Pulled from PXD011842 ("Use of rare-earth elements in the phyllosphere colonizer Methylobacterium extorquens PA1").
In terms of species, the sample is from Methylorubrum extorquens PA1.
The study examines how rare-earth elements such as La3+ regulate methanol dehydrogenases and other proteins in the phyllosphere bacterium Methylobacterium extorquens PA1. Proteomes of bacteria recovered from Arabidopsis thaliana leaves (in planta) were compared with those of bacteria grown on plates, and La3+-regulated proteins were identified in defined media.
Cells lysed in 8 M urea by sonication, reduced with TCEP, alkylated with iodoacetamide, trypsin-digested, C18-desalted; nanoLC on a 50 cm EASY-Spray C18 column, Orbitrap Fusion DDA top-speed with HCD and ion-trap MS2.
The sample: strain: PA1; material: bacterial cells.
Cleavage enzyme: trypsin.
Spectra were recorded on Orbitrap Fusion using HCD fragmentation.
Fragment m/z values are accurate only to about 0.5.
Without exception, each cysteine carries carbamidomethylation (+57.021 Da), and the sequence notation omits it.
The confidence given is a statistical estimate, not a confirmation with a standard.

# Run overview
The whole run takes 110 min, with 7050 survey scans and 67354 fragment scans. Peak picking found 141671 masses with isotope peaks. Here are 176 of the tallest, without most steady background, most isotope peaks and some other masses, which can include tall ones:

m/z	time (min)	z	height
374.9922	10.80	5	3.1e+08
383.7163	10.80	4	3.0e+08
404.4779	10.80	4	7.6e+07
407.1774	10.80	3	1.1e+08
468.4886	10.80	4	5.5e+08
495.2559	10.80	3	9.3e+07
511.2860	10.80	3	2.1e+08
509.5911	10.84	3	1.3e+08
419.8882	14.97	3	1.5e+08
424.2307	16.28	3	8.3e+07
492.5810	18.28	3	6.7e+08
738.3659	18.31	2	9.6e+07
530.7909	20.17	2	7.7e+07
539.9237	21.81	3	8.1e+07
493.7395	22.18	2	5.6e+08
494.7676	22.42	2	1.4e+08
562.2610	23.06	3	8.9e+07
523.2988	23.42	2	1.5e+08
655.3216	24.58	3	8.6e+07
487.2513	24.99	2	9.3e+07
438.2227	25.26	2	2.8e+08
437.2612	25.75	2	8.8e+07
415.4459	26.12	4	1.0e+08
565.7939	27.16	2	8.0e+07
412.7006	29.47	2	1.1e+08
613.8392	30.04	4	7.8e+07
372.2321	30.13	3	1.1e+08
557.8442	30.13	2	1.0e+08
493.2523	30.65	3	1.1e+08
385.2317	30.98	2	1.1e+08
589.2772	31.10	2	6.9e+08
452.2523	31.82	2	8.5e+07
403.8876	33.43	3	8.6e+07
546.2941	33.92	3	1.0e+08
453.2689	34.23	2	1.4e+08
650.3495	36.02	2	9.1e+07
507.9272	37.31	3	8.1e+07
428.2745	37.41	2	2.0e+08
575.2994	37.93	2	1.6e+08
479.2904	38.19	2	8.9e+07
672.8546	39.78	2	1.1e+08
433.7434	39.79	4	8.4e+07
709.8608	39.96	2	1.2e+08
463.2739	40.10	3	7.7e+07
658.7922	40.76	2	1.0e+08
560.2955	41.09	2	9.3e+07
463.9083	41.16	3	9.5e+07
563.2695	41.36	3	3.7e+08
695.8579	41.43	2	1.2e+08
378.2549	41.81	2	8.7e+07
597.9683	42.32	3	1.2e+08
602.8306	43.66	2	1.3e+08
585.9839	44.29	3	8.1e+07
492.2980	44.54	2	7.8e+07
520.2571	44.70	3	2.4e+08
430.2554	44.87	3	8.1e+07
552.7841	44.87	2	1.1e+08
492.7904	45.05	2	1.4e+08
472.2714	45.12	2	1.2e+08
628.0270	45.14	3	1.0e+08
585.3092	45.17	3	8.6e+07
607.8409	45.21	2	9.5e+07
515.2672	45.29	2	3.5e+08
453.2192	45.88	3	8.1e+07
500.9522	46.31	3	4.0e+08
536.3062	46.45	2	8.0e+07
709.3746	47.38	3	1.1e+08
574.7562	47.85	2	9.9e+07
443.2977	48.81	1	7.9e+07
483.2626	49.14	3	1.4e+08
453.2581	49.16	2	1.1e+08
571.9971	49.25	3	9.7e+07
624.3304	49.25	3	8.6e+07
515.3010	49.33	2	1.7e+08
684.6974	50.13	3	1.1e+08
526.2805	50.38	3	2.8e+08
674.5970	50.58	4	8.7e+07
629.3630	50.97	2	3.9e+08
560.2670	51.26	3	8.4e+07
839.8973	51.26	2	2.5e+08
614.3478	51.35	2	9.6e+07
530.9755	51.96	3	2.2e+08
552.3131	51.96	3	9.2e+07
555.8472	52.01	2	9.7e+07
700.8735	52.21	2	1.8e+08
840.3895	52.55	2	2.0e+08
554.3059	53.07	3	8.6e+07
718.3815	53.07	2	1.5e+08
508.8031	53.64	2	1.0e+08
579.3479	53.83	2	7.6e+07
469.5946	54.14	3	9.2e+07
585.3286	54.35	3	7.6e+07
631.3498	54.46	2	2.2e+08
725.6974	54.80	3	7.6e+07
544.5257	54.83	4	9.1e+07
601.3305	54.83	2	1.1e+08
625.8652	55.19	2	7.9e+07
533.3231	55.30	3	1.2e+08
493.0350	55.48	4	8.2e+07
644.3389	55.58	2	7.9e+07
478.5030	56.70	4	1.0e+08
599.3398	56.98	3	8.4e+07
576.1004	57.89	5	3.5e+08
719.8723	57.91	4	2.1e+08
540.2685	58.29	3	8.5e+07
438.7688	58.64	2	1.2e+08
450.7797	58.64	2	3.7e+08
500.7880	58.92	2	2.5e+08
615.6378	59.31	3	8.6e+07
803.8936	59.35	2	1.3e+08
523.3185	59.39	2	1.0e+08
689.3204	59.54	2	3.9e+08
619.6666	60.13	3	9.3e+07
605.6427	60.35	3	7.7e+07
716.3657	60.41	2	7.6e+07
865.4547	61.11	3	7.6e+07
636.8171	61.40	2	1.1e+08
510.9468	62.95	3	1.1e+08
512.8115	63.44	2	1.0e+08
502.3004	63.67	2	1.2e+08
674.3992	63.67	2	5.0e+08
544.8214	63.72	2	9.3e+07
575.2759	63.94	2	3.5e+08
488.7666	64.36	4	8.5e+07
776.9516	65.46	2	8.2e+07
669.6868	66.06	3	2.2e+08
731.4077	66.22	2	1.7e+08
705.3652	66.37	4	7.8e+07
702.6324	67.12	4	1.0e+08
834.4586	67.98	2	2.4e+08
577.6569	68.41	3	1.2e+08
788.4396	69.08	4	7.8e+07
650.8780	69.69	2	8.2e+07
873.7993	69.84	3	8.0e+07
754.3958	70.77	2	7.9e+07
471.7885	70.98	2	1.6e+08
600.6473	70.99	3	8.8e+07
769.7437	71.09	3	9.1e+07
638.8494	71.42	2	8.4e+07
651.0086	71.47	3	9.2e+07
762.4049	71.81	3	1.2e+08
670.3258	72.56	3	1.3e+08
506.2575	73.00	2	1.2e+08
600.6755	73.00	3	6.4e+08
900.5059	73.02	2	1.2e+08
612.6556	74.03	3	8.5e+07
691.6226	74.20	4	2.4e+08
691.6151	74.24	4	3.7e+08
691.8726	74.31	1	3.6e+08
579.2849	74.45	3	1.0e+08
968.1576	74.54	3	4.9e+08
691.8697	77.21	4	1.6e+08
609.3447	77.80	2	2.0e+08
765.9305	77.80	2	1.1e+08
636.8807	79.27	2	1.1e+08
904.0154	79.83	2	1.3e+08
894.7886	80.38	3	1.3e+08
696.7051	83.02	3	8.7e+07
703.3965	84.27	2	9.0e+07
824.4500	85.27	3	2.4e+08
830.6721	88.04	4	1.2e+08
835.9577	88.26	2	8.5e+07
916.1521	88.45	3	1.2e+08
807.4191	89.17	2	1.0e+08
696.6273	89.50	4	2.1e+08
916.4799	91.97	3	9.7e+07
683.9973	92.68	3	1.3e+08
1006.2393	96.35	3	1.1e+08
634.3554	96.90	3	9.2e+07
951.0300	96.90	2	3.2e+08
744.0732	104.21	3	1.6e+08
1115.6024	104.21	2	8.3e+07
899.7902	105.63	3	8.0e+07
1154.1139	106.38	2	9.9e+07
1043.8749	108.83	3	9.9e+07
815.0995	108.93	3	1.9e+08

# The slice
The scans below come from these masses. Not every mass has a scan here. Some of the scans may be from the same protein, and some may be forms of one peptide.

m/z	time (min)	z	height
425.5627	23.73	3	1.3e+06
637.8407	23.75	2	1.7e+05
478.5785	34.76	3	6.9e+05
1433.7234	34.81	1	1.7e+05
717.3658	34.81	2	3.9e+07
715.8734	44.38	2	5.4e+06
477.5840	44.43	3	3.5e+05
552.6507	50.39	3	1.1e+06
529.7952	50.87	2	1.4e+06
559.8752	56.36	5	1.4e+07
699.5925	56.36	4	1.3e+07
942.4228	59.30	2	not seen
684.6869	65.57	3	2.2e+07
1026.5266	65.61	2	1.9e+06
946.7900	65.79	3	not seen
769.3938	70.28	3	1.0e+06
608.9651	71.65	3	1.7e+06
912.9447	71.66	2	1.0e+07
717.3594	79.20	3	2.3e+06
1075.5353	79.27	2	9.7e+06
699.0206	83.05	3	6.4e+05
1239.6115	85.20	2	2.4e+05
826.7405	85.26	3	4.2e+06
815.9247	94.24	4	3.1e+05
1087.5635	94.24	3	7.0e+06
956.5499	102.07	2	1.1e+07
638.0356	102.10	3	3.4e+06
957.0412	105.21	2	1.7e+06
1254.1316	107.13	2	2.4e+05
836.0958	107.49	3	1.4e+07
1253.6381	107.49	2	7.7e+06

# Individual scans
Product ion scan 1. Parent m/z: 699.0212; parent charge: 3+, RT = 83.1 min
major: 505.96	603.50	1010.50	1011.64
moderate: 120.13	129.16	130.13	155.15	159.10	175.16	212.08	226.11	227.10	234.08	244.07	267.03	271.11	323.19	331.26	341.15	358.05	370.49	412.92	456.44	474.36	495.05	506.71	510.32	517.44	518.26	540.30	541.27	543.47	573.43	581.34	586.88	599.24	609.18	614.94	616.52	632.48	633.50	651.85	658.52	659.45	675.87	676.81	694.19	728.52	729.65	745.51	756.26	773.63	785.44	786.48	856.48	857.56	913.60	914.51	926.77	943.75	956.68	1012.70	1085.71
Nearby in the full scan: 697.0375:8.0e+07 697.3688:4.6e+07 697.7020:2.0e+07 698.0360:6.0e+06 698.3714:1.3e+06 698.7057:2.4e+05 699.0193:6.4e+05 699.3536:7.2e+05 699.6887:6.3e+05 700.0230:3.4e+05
Proposed sequence: [Carbamyl]-VKFVVEPNEPGAGFAFESK, probability 0.75
Fragment annotation: immonium F 120.13, y1-H2O 129.16, y2 234.08, b2 271.11, y10^2+ 505.96, y4 510.32, b4 517.44, b9^2+ 543.47, y5 581.34, b5 616.52, y6 728.52, b6 745.51, y7 785.44, y7 M+1 786.48, y8 856.48, y9 913.60, y9 M+1 914.51, b8 956.68, y10 1010.50, y10 M+1 1011.64, b9 1085.71

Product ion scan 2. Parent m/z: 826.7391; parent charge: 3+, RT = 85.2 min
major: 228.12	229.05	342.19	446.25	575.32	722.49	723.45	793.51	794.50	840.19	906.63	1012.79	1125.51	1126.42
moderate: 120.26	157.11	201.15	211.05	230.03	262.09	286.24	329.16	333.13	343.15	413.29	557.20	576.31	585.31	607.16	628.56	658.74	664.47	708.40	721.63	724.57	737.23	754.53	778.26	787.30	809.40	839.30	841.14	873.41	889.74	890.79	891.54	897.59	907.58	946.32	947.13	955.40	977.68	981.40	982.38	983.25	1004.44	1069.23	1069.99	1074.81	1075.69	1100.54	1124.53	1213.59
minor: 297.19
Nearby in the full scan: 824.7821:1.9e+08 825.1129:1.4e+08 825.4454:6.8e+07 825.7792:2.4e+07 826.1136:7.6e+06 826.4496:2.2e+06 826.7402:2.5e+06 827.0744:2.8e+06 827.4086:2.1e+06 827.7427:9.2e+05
Proposed sequence: VELIDGAYHDVDSSALAFEIASR, probability 0.90
Fragment annotation: immonium F 120.26, y1-H2O 157.11, a2 201.15, b2-H2O 211.05, b2 229.05, y2 262.09, y3 333.13, b3 342.19, y4 446.25, b10^2+ or y5-H2O 557.20, y5 575.32, b11^2+ 607.16, b12^2+ 664.47, y6 722.49, y6 M+1 723.45, b15^2+ 787.30, y7 793.51, y7 M+1 794.50, y15^2+ 809.40, y8 906.63, y8 M+1 907.58, y18^2+ 955.40, y9 977.68, y19^2+ 1012.79, y20^2+ 1069.23, y21^2+ 1125.51

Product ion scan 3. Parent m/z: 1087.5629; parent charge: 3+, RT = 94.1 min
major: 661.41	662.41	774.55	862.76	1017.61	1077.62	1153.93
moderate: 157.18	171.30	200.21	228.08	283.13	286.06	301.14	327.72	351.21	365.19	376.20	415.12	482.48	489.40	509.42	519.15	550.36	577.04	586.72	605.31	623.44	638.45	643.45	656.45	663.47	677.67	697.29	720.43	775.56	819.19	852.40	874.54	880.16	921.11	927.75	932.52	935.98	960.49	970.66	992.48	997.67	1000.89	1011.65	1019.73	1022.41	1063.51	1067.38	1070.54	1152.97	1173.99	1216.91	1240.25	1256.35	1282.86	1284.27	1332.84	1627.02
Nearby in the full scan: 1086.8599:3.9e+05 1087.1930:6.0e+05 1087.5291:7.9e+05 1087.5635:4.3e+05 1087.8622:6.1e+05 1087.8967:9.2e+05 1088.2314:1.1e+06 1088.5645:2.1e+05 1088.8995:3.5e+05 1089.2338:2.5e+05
Proposed sequence: GGSVLLEPVMKVEVVSPEEYTGSVIGDLNSR, probability 0.90
Fragment annotation: y1-H2O 157.18, b4-H2O 283.13, b4 301.14, y3 376.20, y4 489.40, b6-H2O or y10^2+ 509.42, b7-H2O 638.45, y6-H2O 643.45, b7 656.45, y6 661.41, y6 M+1 662.41, y7 774.55, y7 M+1 775.56, y15^2+ 819.19, b9 or b17-H2O^2+ 852.40, y16^2+ 862.76, y9 960.49, y10 1017.61

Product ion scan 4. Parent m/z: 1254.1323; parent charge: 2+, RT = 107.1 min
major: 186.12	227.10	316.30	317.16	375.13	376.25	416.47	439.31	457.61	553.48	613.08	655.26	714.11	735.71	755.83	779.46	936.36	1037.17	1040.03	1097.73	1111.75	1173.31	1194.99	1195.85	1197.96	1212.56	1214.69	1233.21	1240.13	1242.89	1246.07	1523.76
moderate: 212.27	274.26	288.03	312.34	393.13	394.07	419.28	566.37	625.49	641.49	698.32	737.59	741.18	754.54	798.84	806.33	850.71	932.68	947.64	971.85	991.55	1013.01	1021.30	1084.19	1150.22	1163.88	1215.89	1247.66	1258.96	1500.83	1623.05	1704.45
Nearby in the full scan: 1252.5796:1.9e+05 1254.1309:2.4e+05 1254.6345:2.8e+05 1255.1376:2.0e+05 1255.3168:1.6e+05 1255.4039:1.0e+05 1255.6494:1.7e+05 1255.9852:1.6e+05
Proposed sequence: GNANVINAMVPLANMFGYVN[Deamidated]QLR, probability 0.50
Fragment annotation: y3 416.47, b5-NH3 439.31, y12^2+ 714.11, b8-NH3 737.59, b8 754.54, y7 850.71, b12 1194.99, b12 M+1 1195.85, y10 1242.89, y13 1523.76, y14 1623.05

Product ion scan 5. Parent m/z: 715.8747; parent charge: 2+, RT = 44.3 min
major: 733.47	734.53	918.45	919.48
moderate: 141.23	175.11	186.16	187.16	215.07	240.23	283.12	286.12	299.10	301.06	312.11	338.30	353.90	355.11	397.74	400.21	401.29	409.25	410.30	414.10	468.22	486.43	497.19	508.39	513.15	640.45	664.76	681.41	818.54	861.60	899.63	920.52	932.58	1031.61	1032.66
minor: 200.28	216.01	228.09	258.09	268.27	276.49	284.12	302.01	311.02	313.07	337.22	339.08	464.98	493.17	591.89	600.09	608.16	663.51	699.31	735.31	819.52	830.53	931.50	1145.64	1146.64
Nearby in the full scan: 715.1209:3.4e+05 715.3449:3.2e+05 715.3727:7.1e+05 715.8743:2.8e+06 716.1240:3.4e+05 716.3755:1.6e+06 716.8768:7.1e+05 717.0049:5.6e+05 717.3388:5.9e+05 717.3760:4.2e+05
Proposed sequence: VDANIGQPQVAYR, probability 0.99
Fragment annotation: y1 175.11, b2 215.07, a3 258.09, b3-H2O 268.27, b3 286.12, y2 338.30, b4 400.21, b4 M+1 401.29, y3 409.25, y4 508.39, b5 513.15, b7-NH3 681.41, y6 733.47, y6 M+1 734.53, y7 861.60, y8 918.45, y9 1031.61, y10 1145.64, y10 M+1 1146.64

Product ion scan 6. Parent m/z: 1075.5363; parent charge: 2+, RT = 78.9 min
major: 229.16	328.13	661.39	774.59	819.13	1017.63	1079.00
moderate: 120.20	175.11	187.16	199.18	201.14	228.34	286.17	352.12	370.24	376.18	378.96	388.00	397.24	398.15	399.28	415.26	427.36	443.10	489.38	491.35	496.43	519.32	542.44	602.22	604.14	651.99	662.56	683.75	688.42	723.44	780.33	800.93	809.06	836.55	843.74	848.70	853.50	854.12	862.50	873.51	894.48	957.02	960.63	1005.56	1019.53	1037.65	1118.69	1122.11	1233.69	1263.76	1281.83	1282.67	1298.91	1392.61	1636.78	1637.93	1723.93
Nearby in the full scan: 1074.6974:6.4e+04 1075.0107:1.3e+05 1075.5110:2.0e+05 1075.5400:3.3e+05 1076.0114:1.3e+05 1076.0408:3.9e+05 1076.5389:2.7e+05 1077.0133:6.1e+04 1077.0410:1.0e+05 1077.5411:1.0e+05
Against scan 3, the neutral mass is about 1110.61 Da lighter. The peaks in common include scan 3's y3, y4, y6, y7, y9, y10, y15^2+ and y16^2+.
Proposed sequence: VEVVSPEEYTGSVIGDLNSR, probability 0.99
Fragment annotation: y1 175.11, a2 201.14, b2 229.16, b3 328.13, y3 376.18, a4 399.28, b4 427.36, y4 489.38, b5-H2O 496.43, y5 604.14, y6 661.39, y6 M+1 662.56, y7 774.59, y15^2+ 819.13, y16-H2O^2+ 853.50, y16^2+ 862.50, y8 873.51, y9 960.63, y10 1017.63, y11 1118.69, y12-H2O 1263.76, y12 1281.83, y12 M+1 1282.67, y15 1636.78, y15 M+1 1637.93, y16 1723.93

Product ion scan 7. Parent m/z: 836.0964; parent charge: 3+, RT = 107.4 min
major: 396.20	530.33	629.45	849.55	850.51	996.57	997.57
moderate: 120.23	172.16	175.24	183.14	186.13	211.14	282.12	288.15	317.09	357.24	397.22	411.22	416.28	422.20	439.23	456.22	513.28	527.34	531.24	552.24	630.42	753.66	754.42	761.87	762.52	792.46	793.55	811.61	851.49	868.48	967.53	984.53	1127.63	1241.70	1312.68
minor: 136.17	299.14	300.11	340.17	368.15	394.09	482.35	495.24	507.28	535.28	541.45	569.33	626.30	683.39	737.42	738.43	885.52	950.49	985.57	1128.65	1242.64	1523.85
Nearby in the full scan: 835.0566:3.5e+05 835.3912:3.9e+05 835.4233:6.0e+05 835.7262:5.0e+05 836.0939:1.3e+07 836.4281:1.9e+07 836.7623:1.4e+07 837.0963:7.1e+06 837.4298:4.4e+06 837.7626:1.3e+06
Proposed sequence: GNANVINAMVPLANMFGYVNQLR, probability 0.99
Fragment annotation: immonium F 120.23, immonium Y 136.17, b2 172.16, y1 175.24, y2 288.15, b4-NH3 340.17, b4 357.24, y3 416.28, b5-NH3 439.23, b5 456.22, y4-NH3 513.28, y4 530.33, y4 M+1 531.24, b6-NH3 552.24, b6 569.33, y5 629.45, y5 M+1 630.42, b7 683.39, b8-NH3 737.42, y13^2+ 761.87, y6 792.46, y6 M+1 793.55, y14^2+ 811.61, y7 849.55, y7 M+1 850.51, b9 885.52, b10-NH3 967.53, b10 984.53, b10 M+1 985.57, y8 996.57, y8 M+1 997.57, y9 1127.63, y9 M+1 1128.65, y10 1241.70, y10 M+1 1242.64, y11 1312.68

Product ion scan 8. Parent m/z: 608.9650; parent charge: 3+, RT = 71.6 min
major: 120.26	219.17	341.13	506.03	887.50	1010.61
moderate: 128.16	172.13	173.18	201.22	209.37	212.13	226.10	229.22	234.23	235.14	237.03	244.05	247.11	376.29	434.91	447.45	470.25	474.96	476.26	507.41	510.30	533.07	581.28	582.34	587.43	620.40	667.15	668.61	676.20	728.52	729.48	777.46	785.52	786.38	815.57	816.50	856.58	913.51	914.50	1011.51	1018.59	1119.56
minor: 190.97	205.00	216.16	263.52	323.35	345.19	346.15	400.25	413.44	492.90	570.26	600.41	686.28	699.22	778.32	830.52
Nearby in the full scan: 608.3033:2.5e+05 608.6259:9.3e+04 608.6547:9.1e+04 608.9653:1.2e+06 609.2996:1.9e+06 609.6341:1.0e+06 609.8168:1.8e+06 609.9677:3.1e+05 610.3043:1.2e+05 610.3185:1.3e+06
Proposed sequence: FVVEPNEPGAGFAFESK, probability 0.99
Fragment annotation: immonium F 120.26, y2-H2O 216.16, a2 219.17, b2-H2O 229.22, y2 234.23, b2 247.11, y3-H2O 345.19, b9-H2O^2+ 476.26, y10^2+ 506.03, y4 510.30, y11^2+ 570.26, y5 581.28, y5 M+1 582.34, y13^2+ 676.20, b6 686.28, y6 728.52, y6 M+1 729.48, y7 785.52, y7 M+1 786.38, b7 815.57, b7 M+1 816.50, y16-H2O^2+ 830.52, y8 856.58, y9 913.51, y9 M+1 914.50, y10 1010.61, y10 M+1 1011.51

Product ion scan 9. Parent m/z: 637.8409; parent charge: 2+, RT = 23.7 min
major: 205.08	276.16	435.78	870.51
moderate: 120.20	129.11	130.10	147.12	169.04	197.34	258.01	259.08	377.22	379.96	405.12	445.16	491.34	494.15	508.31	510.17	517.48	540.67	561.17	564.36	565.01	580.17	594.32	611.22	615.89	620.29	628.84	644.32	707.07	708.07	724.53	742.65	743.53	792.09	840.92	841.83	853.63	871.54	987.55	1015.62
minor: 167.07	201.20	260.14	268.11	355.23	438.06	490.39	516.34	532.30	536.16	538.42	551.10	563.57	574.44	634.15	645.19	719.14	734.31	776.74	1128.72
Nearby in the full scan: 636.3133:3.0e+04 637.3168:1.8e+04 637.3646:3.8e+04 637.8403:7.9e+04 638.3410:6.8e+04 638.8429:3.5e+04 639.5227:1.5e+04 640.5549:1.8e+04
Proposed sequence: GFAEERPEVLK, probability 0.98
Fragment annotation: immonium F 120.20, y1-H2O 129.11, y1 147.12, b2 205.08, b3 276.16, a4 377.22, b4 405.12, y7^2+ 435.78, b9^2+ 508.31, b5-H2O 516.34, b10^2+ 565.01, precursor-H2O^2+ 628.84, y7 870.51, y7 M+1 871.54, b9 1015.62, b10 1128.72

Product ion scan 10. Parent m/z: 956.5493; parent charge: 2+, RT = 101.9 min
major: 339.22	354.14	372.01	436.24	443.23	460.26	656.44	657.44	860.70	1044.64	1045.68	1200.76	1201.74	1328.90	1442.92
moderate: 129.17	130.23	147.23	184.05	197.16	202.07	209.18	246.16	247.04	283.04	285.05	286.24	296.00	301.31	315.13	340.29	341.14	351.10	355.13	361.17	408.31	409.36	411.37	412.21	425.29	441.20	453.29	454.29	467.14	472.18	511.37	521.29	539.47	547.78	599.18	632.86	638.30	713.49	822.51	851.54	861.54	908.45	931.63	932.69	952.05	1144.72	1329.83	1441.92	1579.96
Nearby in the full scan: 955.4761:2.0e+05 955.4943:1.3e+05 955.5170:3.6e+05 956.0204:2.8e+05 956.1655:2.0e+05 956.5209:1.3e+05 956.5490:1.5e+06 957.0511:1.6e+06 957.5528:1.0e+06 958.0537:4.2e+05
Proposed sequence: GLNSVLGAGVLAGFPVVDVK, probability 0.99
Fragment annotation: y1-H2O 129.17, y1-NH3 130.23, y1 147.23, y2 246.16, b3 285.05, b4-H2O 354.14, y3 361.17, b4 372.01, a5 or y4-NH3 443.23, b5-H2O 453.29, b5-NH3 454.29, y4 460.26, y6 656.44, b10-NH3 851.54, y8 860.70, y8 M+1 861.54, y9 931.63, y10 1044.64, y12 1200.76, y14 1328.90, y14 M+1 1329.83, y15 1441.92

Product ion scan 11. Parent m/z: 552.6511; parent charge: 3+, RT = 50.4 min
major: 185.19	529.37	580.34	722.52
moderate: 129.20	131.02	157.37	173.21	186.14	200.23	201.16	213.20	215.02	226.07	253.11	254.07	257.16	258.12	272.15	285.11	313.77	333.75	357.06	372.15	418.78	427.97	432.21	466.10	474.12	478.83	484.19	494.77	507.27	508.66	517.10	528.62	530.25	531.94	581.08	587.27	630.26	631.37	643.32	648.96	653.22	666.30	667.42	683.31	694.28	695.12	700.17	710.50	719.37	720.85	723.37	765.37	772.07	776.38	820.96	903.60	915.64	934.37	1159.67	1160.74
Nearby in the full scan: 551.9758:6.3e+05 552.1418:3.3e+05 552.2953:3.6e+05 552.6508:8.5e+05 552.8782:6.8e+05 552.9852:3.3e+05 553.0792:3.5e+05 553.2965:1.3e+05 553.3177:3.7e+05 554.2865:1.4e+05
Proposed sequence: IVGGAVPKEYIPGVEK, probability 0.99
Fragment annotation: y1-H2O 129.20, a2 185.19, b2 213.20, y2-H2O 258.12, y4 432.21, y5 529.37, y5 M+1 530.25, y9^2+ 531.94, y10^2+ 580.34, y11^2+ 630.26, y13^2+ 694.28, b8 or y14^2+ 722.52, y15^2+ 772.07, y8 934.37, y10 1159.67, y10 M+1 1160.74

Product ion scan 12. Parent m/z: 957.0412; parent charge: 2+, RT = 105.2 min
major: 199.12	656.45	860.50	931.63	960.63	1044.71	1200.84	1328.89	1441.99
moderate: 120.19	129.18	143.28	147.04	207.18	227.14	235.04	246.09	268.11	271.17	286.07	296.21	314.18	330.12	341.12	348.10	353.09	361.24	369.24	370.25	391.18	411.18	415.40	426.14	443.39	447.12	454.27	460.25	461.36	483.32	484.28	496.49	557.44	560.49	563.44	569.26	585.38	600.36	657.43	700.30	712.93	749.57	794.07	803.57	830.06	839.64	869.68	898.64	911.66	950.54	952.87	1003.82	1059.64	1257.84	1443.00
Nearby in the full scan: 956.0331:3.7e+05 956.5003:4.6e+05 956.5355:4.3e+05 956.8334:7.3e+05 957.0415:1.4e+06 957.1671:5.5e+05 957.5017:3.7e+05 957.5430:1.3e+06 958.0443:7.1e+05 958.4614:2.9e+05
Relative to scan 10, this peptide measures about 0.98 Da heavier. Shared peaks include that scan's y4, y6, y8, y9, y10, y12, y14 and y15.
Proposed sequence: GLN[Deamidated]SVLGAGVLAGFPVVDVK, probability 0.95
Fragment annotation: immonium F 120.19, y1-H2O 129.18, a2 143.28, y3 361.24, y4-NH3 443.39, b5-H2O 454.27, y4 460.25, a6 557.44, b6 585.38, y6 656.45, y6 M+1 657.43, y7 803.57, y8 860.50, b10 869.68, y9 931.63, y10 1044.71, y12 1200.84, b14 1257.84, y14 1328.89, y15 1441.99, y15 M+1 1443.00

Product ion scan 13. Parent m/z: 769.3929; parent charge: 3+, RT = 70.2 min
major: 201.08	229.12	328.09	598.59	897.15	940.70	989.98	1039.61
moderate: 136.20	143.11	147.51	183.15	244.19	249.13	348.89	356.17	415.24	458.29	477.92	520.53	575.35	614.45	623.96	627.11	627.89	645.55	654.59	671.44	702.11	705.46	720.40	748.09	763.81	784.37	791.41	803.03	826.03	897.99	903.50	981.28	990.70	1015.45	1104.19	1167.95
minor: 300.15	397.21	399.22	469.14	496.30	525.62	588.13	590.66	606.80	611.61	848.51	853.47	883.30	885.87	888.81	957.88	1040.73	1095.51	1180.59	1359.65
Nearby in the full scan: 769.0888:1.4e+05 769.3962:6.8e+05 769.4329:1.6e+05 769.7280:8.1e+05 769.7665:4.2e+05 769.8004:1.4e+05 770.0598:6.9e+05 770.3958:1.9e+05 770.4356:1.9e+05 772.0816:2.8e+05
Compared with scan 6, the neutral mass is about 156.10 Da heavier. Recurring here: that scan's b2 and b3. Shifted by that mass, divided by the ion's charge: that scan's y4 to 645.55 (y5 here), y15^2+ to 897.15 (y16^2+ here), y16^2+ to 940.70 (y17^2+ here).
Proposed sequence: VEVVSPEEYTGSVIGDLNSRR, probability 0.90
Fragment annotation: immonium Y 136.20, a2 201.08, b2 229.12, a3 300.15, b3 328.09, a4 399.22, b5-H2O 496.30, y16^3+ 598.59, y5 645.55, y14^2+ 784.37, y15^2+ 848.51, y16^2+ 897.15, y17^2+ 940.70, y18^2+ 989.98, y19^2+ 1039.61, y20^2+ 1104.19

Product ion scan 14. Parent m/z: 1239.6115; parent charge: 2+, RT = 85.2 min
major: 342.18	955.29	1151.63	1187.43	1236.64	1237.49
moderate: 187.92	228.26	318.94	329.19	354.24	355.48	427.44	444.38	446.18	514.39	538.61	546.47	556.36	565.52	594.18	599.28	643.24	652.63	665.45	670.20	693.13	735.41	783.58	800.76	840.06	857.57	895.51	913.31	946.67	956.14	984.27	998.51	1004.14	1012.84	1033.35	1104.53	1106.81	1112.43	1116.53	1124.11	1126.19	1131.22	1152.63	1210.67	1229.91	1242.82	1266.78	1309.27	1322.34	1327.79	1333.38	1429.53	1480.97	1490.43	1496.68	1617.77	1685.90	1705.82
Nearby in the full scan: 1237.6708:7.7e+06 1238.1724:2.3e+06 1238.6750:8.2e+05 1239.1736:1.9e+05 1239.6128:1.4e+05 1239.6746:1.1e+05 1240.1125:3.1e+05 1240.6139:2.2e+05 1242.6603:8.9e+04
Same neutral mass as scan 2, at another charge and at about the same time. The peaks in common include that scan's b3, y4 and y18^2+.
Proposed sequence: VELIDGAYHDVDSSALAFEIASR, probability 0.90
Fragment annotation: b3 342.18, y4 446.18, a6 599.28, y18^2+ 955.29, b9 998.51, y11 1151.63, y11 M+1 1152.63, y12 1266.78, b12 1327.79, y15 1617.77, b16 1685.90

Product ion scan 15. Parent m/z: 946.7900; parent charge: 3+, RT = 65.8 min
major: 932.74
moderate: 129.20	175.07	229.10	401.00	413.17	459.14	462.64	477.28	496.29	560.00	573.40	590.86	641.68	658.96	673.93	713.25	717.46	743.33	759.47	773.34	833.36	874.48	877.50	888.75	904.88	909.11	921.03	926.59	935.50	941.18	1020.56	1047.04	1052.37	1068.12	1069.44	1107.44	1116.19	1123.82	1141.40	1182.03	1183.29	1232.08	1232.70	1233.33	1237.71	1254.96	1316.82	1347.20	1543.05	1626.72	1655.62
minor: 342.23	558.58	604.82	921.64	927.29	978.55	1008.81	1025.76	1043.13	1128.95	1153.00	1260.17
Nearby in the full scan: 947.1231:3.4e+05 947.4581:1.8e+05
Proposed sequence: [Carbamyl]-ANFTMQFDHYEEVPRGEADKVIAK, probability 0.35
Fragment annotation: y1-H2O 129.20, b2 229.10, b4-H2O 459.14, b4 477.28, y5 558.58, y12^2+ 641.68, b22^3+ 874.48, y23^3+ 909.11, y16^2+ 921.03, precursor-H2O^3+ 941.18, y17^2+ 978.55, y18-H2O^2+ 1043.13, y18^2+ 1052.37, y19^2+ 1116.19, b19^2+ 1141.40, y20^2+ 1182.03, y21^2+ 1232.08, b21^2+ 1254.96, b13 1655.62

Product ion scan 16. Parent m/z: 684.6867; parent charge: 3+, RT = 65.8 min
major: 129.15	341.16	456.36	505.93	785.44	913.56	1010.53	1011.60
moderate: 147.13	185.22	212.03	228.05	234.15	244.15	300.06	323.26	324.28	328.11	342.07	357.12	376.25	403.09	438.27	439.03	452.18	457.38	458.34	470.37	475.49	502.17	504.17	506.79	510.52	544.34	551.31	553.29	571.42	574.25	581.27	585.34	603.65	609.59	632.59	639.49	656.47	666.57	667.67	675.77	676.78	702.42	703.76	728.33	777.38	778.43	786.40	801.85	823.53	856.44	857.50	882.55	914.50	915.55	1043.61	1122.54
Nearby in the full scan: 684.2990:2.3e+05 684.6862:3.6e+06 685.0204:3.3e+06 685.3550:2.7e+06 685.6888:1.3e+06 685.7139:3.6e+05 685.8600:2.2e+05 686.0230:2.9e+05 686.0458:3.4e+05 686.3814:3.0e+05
Against scan 8, the neutral mass is about 227.17 Da heavier. The peaks in common include that scan's y2, y5, y6, y7, y8, y10, y10^2+ and y13^2+.
Proposed sequence: VKFVVEPNEPGAGFAFESK, probability 0.99
Fragment annotation: y1-H2O 129.15, y1 147.13, y2 234.15, b4-H2O 456.36, y10^2+ 505.93, y5 581.27, y13^2+ 675.77, b6 702.42, y6 728.33, y7 785.44, y7 M+1 786.40, y8 856.44, y8 M+1 857.50, b8 or y9 913.56, y10 1010.53, y10 M+1 1011.60

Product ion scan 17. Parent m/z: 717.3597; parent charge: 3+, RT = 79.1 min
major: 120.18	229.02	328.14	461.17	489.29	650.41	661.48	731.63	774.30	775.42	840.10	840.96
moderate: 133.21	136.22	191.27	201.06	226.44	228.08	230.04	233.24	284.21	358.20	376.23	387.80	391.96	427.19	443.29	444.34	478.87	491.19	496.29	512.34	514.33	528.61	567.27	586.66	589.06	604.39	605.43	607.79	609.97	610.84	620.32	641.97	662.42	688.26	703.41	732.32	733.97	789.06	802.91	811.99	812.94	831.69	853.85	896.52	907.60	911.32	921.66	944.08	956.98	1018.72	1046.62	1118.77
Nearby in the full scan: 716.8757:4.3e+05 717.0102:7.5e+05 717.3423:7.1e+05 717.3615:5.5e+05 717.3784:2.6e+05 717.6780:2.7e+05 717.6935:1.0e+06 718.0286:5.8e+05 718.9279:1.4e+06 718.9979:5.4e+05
The same neutral mass as scan 6, in a different charge state and at about the same time. The peaks in common include scan 6's b2, b3, b4, y3, y4, y5, y6 and y7.
Proposed sequence: VEVVSPEEYTGSVIGDLNSR, probability 0.99
Fragment annotation: immonium Y 136.22, a2 201.06, b2 229.02, b3 328.14, y3-H2O 358.20, y3 376.23, y7^2+ 387.80, b4 427.19, y4 489.29, b5-H2O 496.29, b5 514.33, b10^2+ 567.27, y5 604.39, y6 661.48, y6 M+1 662.42, y7 774.30, b16^2+ 831.69

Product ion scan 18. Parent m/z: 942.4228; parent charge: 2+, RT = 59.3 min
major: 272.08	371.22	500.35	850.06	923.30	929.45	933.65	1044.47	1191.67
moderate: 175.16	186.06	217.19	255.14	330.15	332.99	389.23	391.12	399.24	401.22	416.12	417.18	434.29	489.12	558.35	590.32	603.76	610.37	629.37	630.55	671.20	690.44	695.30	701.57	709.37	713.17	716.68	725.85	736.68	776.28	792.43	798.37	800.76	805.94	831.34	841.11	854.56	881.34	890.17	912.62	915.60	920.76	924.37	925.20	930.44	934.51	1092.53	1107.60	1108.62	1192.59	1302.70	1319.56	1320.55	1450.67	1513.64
Proposed sequence: ANFTMQFDHYEEVPR, probability 0.99
Fragment annotation: y1 175.16, b2 186.06, y2-NH3 255.14, y2 272.08, y3 371.22, b4-H2O 416.12, b4 434.29, y4 500.35, y5 629.37, y5 M+1 630.55, y11^2+ 725.85, y12^2+ 776.28, y6 792.43, y13^2+ 850.06, y7 929.45, y7 M+1 930.44, precursor-H2O^2+ 933.65, y8 1044.47, b9 1092.53, y9 1191.67, y9 M+1 1192.59, y10 1319.56, y10 M+1 1320.55, y11 1450.67, b12 1513.64

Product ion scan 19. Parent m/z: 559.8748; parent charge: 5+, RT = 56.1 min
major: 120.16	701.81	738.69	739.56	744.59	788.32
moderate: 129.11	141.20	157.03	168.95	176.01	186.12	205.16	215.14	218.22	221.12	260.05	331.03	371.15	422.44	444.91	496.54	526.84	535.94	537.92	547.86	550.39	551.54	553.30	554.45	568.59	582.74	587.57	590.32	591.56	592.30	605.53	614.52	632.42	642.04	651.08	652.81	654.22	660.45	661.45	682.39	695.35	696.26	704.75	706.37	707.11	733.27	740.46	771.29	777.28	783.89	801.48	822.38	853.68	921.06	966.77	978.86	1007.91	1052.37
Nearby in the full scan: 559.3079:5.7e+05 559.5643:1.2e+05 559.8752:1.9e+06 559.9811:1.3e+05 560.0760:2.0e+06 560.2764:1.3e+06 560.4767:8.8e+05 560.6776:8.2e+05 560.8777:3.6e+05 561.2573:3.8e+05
Proposed sequence: ANFTMQFDHYEEVPRGEADKVIAK, probability 0.99
Fragment annotation: immonium F 120.16, y1-H2O 129.11, b2 186.12, y2 218.22, y12^2+ or b16^3+ 642.04, y18^3+ 701.81, y13^2+ 706.37, y7 744.59, y14^2+ 771.29, y20^3+ 788.32, y16^2+ 921.06, y17^2+ 978.86, y18^2+ 1052.37

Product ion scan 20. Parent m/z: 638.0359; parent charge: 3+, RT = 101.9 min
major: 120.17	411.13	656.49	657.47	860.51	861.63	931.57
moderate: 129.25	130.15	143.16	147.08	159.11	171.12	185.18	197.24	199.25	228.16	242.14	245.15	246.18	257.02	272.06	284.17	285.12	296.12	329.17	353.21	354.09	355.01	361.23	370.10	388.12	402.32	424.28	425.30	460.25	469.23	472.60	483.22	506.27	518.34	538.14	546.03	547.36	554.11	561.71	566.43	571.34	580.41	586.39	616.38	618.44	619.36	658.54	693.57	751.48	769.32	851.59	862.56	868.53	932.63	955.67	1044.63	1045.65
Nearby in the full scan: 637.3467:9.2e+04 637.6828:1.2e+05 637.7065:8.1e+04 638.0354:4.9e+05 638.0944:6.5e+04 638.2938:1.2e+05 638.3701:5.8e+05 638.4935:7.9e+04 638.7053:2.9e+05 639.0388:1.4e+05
The same neutral mass as scan 10, in a different charge state and at about the same time. Shared peaks include that scan's y1, y2, y3, y4, y6, y8, y9 and y10.
Proposed sequence: GLNSVLGAGVLAGFPVVDVK, probability 0.99
Fragment annotation: immonium F 120.17, a2 143.16, y1 147.08, b2 171.12, y2-H2O 228.16, y2 246.18, b3 285.12, y3 361.23, y7^2+ 402.32, y4 460.25, y6 656.49, b9-H2O 751.48, y8 860.51, b10 868.53, y9 931.57, y9 M+1 932.63, y10 1044.63

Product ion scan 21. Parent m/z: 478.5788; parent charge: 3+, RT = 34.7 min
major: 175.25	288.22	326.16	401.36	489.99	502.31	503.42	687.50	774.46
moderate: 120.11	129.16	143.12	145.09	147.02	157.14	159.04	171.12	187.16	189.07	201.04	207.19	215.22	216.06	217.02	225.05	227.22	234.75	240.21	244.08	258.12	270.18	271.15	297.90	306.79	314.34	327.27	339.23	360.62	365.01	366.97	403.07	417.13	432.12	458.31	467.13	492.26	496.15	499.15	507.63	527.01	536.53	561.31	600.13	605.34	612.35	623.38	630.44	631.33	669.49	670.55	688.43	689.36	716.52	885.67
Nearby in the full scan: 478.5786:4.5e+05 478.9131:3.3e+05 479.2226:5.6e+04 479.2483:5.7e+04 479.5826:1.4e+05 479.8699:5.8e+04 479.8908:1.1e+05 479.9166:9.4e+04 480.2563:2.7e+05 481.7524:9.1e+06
Proposed sequence: VSTDQESGQTILR, probability 0.99
Fragment annotation: y1-H2O 157.14, a2 159.04, y1 175.25, b2 187.16, b3-H2O or y2-H2O 270.18, y2 or b3 288.22, y3 401.36, y4 502.31, y4 M+1 503.42, y5 630.44, y6 687.50, y7 774.46

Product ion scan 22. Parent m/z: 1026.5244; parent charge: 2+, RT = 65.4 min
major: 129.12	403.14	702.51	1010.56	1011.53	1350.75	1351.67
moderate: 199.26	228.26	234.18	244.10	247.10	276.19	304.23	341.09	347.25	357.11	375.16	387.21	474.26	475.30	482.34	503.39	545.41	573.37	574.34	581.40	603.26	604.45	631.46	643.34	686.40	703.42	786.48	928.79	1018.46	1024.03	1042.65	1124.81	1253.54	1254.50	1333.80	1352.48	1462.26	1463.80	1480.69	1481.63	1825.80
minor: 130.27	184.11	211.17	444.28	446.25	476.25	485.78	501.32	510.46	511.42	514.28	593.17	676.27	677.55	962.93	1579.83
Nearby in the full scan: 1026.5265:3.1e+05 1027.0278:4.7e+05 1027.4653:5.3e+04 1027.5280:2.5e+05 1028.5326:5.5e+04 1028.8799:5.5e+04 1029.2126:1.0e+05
The same neutral mass as scan 16, at another charge and at about the same time. Shared peaks include that scan's b6, y2, y5 and y10.
Proposed sequence: VKFVVEPNEPGAGFAFESK, probability 0.99
Fragment annotation: y1-H2O 129.12, b2-NH3 211.17, b2 228.26, y2 234.18, a3 347.25, a4 446.25, b4 474.26, y4 510.46, a5 545.41, b5 573.37, y5 581.40, b6 702.51, b6 M+1 703.42, y10 1010.56, y10 M+1 1011.53, b9 1042.65, y12 1253.54, y13 1350.75

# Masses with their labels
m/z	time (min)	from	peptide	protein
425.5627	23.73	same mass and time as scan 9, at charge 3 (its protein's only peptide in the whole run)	GFAEERPEVLK	Putative aliphatic sulfonates-binding protein (A0AAX3WAH7) (rests on one peptide)
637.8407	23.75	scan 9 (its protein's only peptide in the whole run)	GFAEERPEVLK	Putative aliphatic sulfonates-binding protein (A0AAX3WAH7) (rests on one peptide)
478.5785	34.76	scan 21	VSTDQESGQTILR	fusA
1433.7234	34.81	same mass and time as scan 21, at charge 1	VSTDQESGQTILR	fusA
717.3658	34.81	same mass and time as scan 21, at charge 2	VSTDQESGQTILR	fusA
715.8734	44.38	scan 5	VDANIGQPQVAYR	fusA
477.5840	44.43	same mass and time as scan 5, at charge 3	VDANIGQPQVAYR	fusA
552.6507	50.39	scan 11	IVGGAVPKEYIPGVEK	fusA
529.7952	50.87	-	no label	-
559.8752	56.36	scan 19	ANFTMQFDHYEEVPRGEADKVIAK	fusA
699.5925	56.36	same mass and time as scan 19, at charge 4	ANFTMQFDHYEEVPRGEADKVIAK	fusA
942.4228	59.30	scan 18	ANFTMQFDHYEEVPR	fusA
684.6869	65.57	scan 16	VKFVVEPNEPGAGFAFESK	fusA
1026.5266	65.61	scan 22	VKFVVEPNEPGAGFAFESK	fusA
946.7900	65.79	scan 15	[Carbamyl]-ANFTMQFDHYEEVPRGEADKVIAK (only a guess)	fusA, if the peptide is right
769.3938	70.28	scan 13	VEVVSPEEYTGSVIGDLNSRR	fusA
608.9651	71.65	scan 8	FVVEPNEPGAGFAFESK	fusA
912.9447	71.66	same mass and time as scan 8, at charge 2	FVVEPNEPGAGFAFESK	fusA
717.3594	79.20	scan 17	VEVVSPEEYTGSVIGDLNSR	fusA
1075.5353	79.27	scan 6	VEVVSPEEYTGSVIGDLNSR	fusA
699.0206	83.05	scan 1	[Carbamyl]-VKFVVEPNEPGAGFAFESK (uncertain)	fusA, if the peptide is right
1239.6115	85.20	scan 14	VELIDGAYHDVDSSALAFEIASR	fusA
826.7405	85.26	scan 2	VELIDGAYHDVDSSALAFEIASR	fusA
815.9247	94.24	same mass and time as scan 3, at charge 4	GGSVLLEPVMKVEVVSPEEYTGSVIGDLNSR	fusA
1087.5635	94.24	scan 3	GGSVLLEPVMKVEVVSPEEYTGSVIGDLNSR	fusA
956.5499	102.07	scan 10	GLNSVLGAGVLAGFPVVDVK	fusA
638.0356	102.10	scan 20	GLNSVLGAGVLAGFPVVDVK	fusA
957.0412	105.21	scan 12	GLN[Deamidated]SVLGAGVLAGFPVVDVK	fusA
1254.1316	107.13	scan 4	GNANVINAMVPLANMFGYVN[Deamidated]QLR (only a guess)	fusA, if the peptide is right
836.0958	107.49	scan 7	GNANVINAMVPLANMFGYVNQLR	fusA
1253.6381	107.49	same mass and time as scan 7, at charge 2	GNANVINAMVPLANMFGYVNQLR	fusA

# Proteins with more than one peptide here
- Scans 2, 3, 5, 6, 7, 8, 10, 11, 12, 13, 14, 16, 17, 18, 19, 20, 21 and 22: 13 peptides of Elongation factor G (fusA, A9W4P8, Methylorubrum extorquens). These scans cover residues 439-451, 471-483, 509-586, 596-627, 637-659 and 666-689 of its 691 residues. Scans 1, 4 and 15 may belong here too.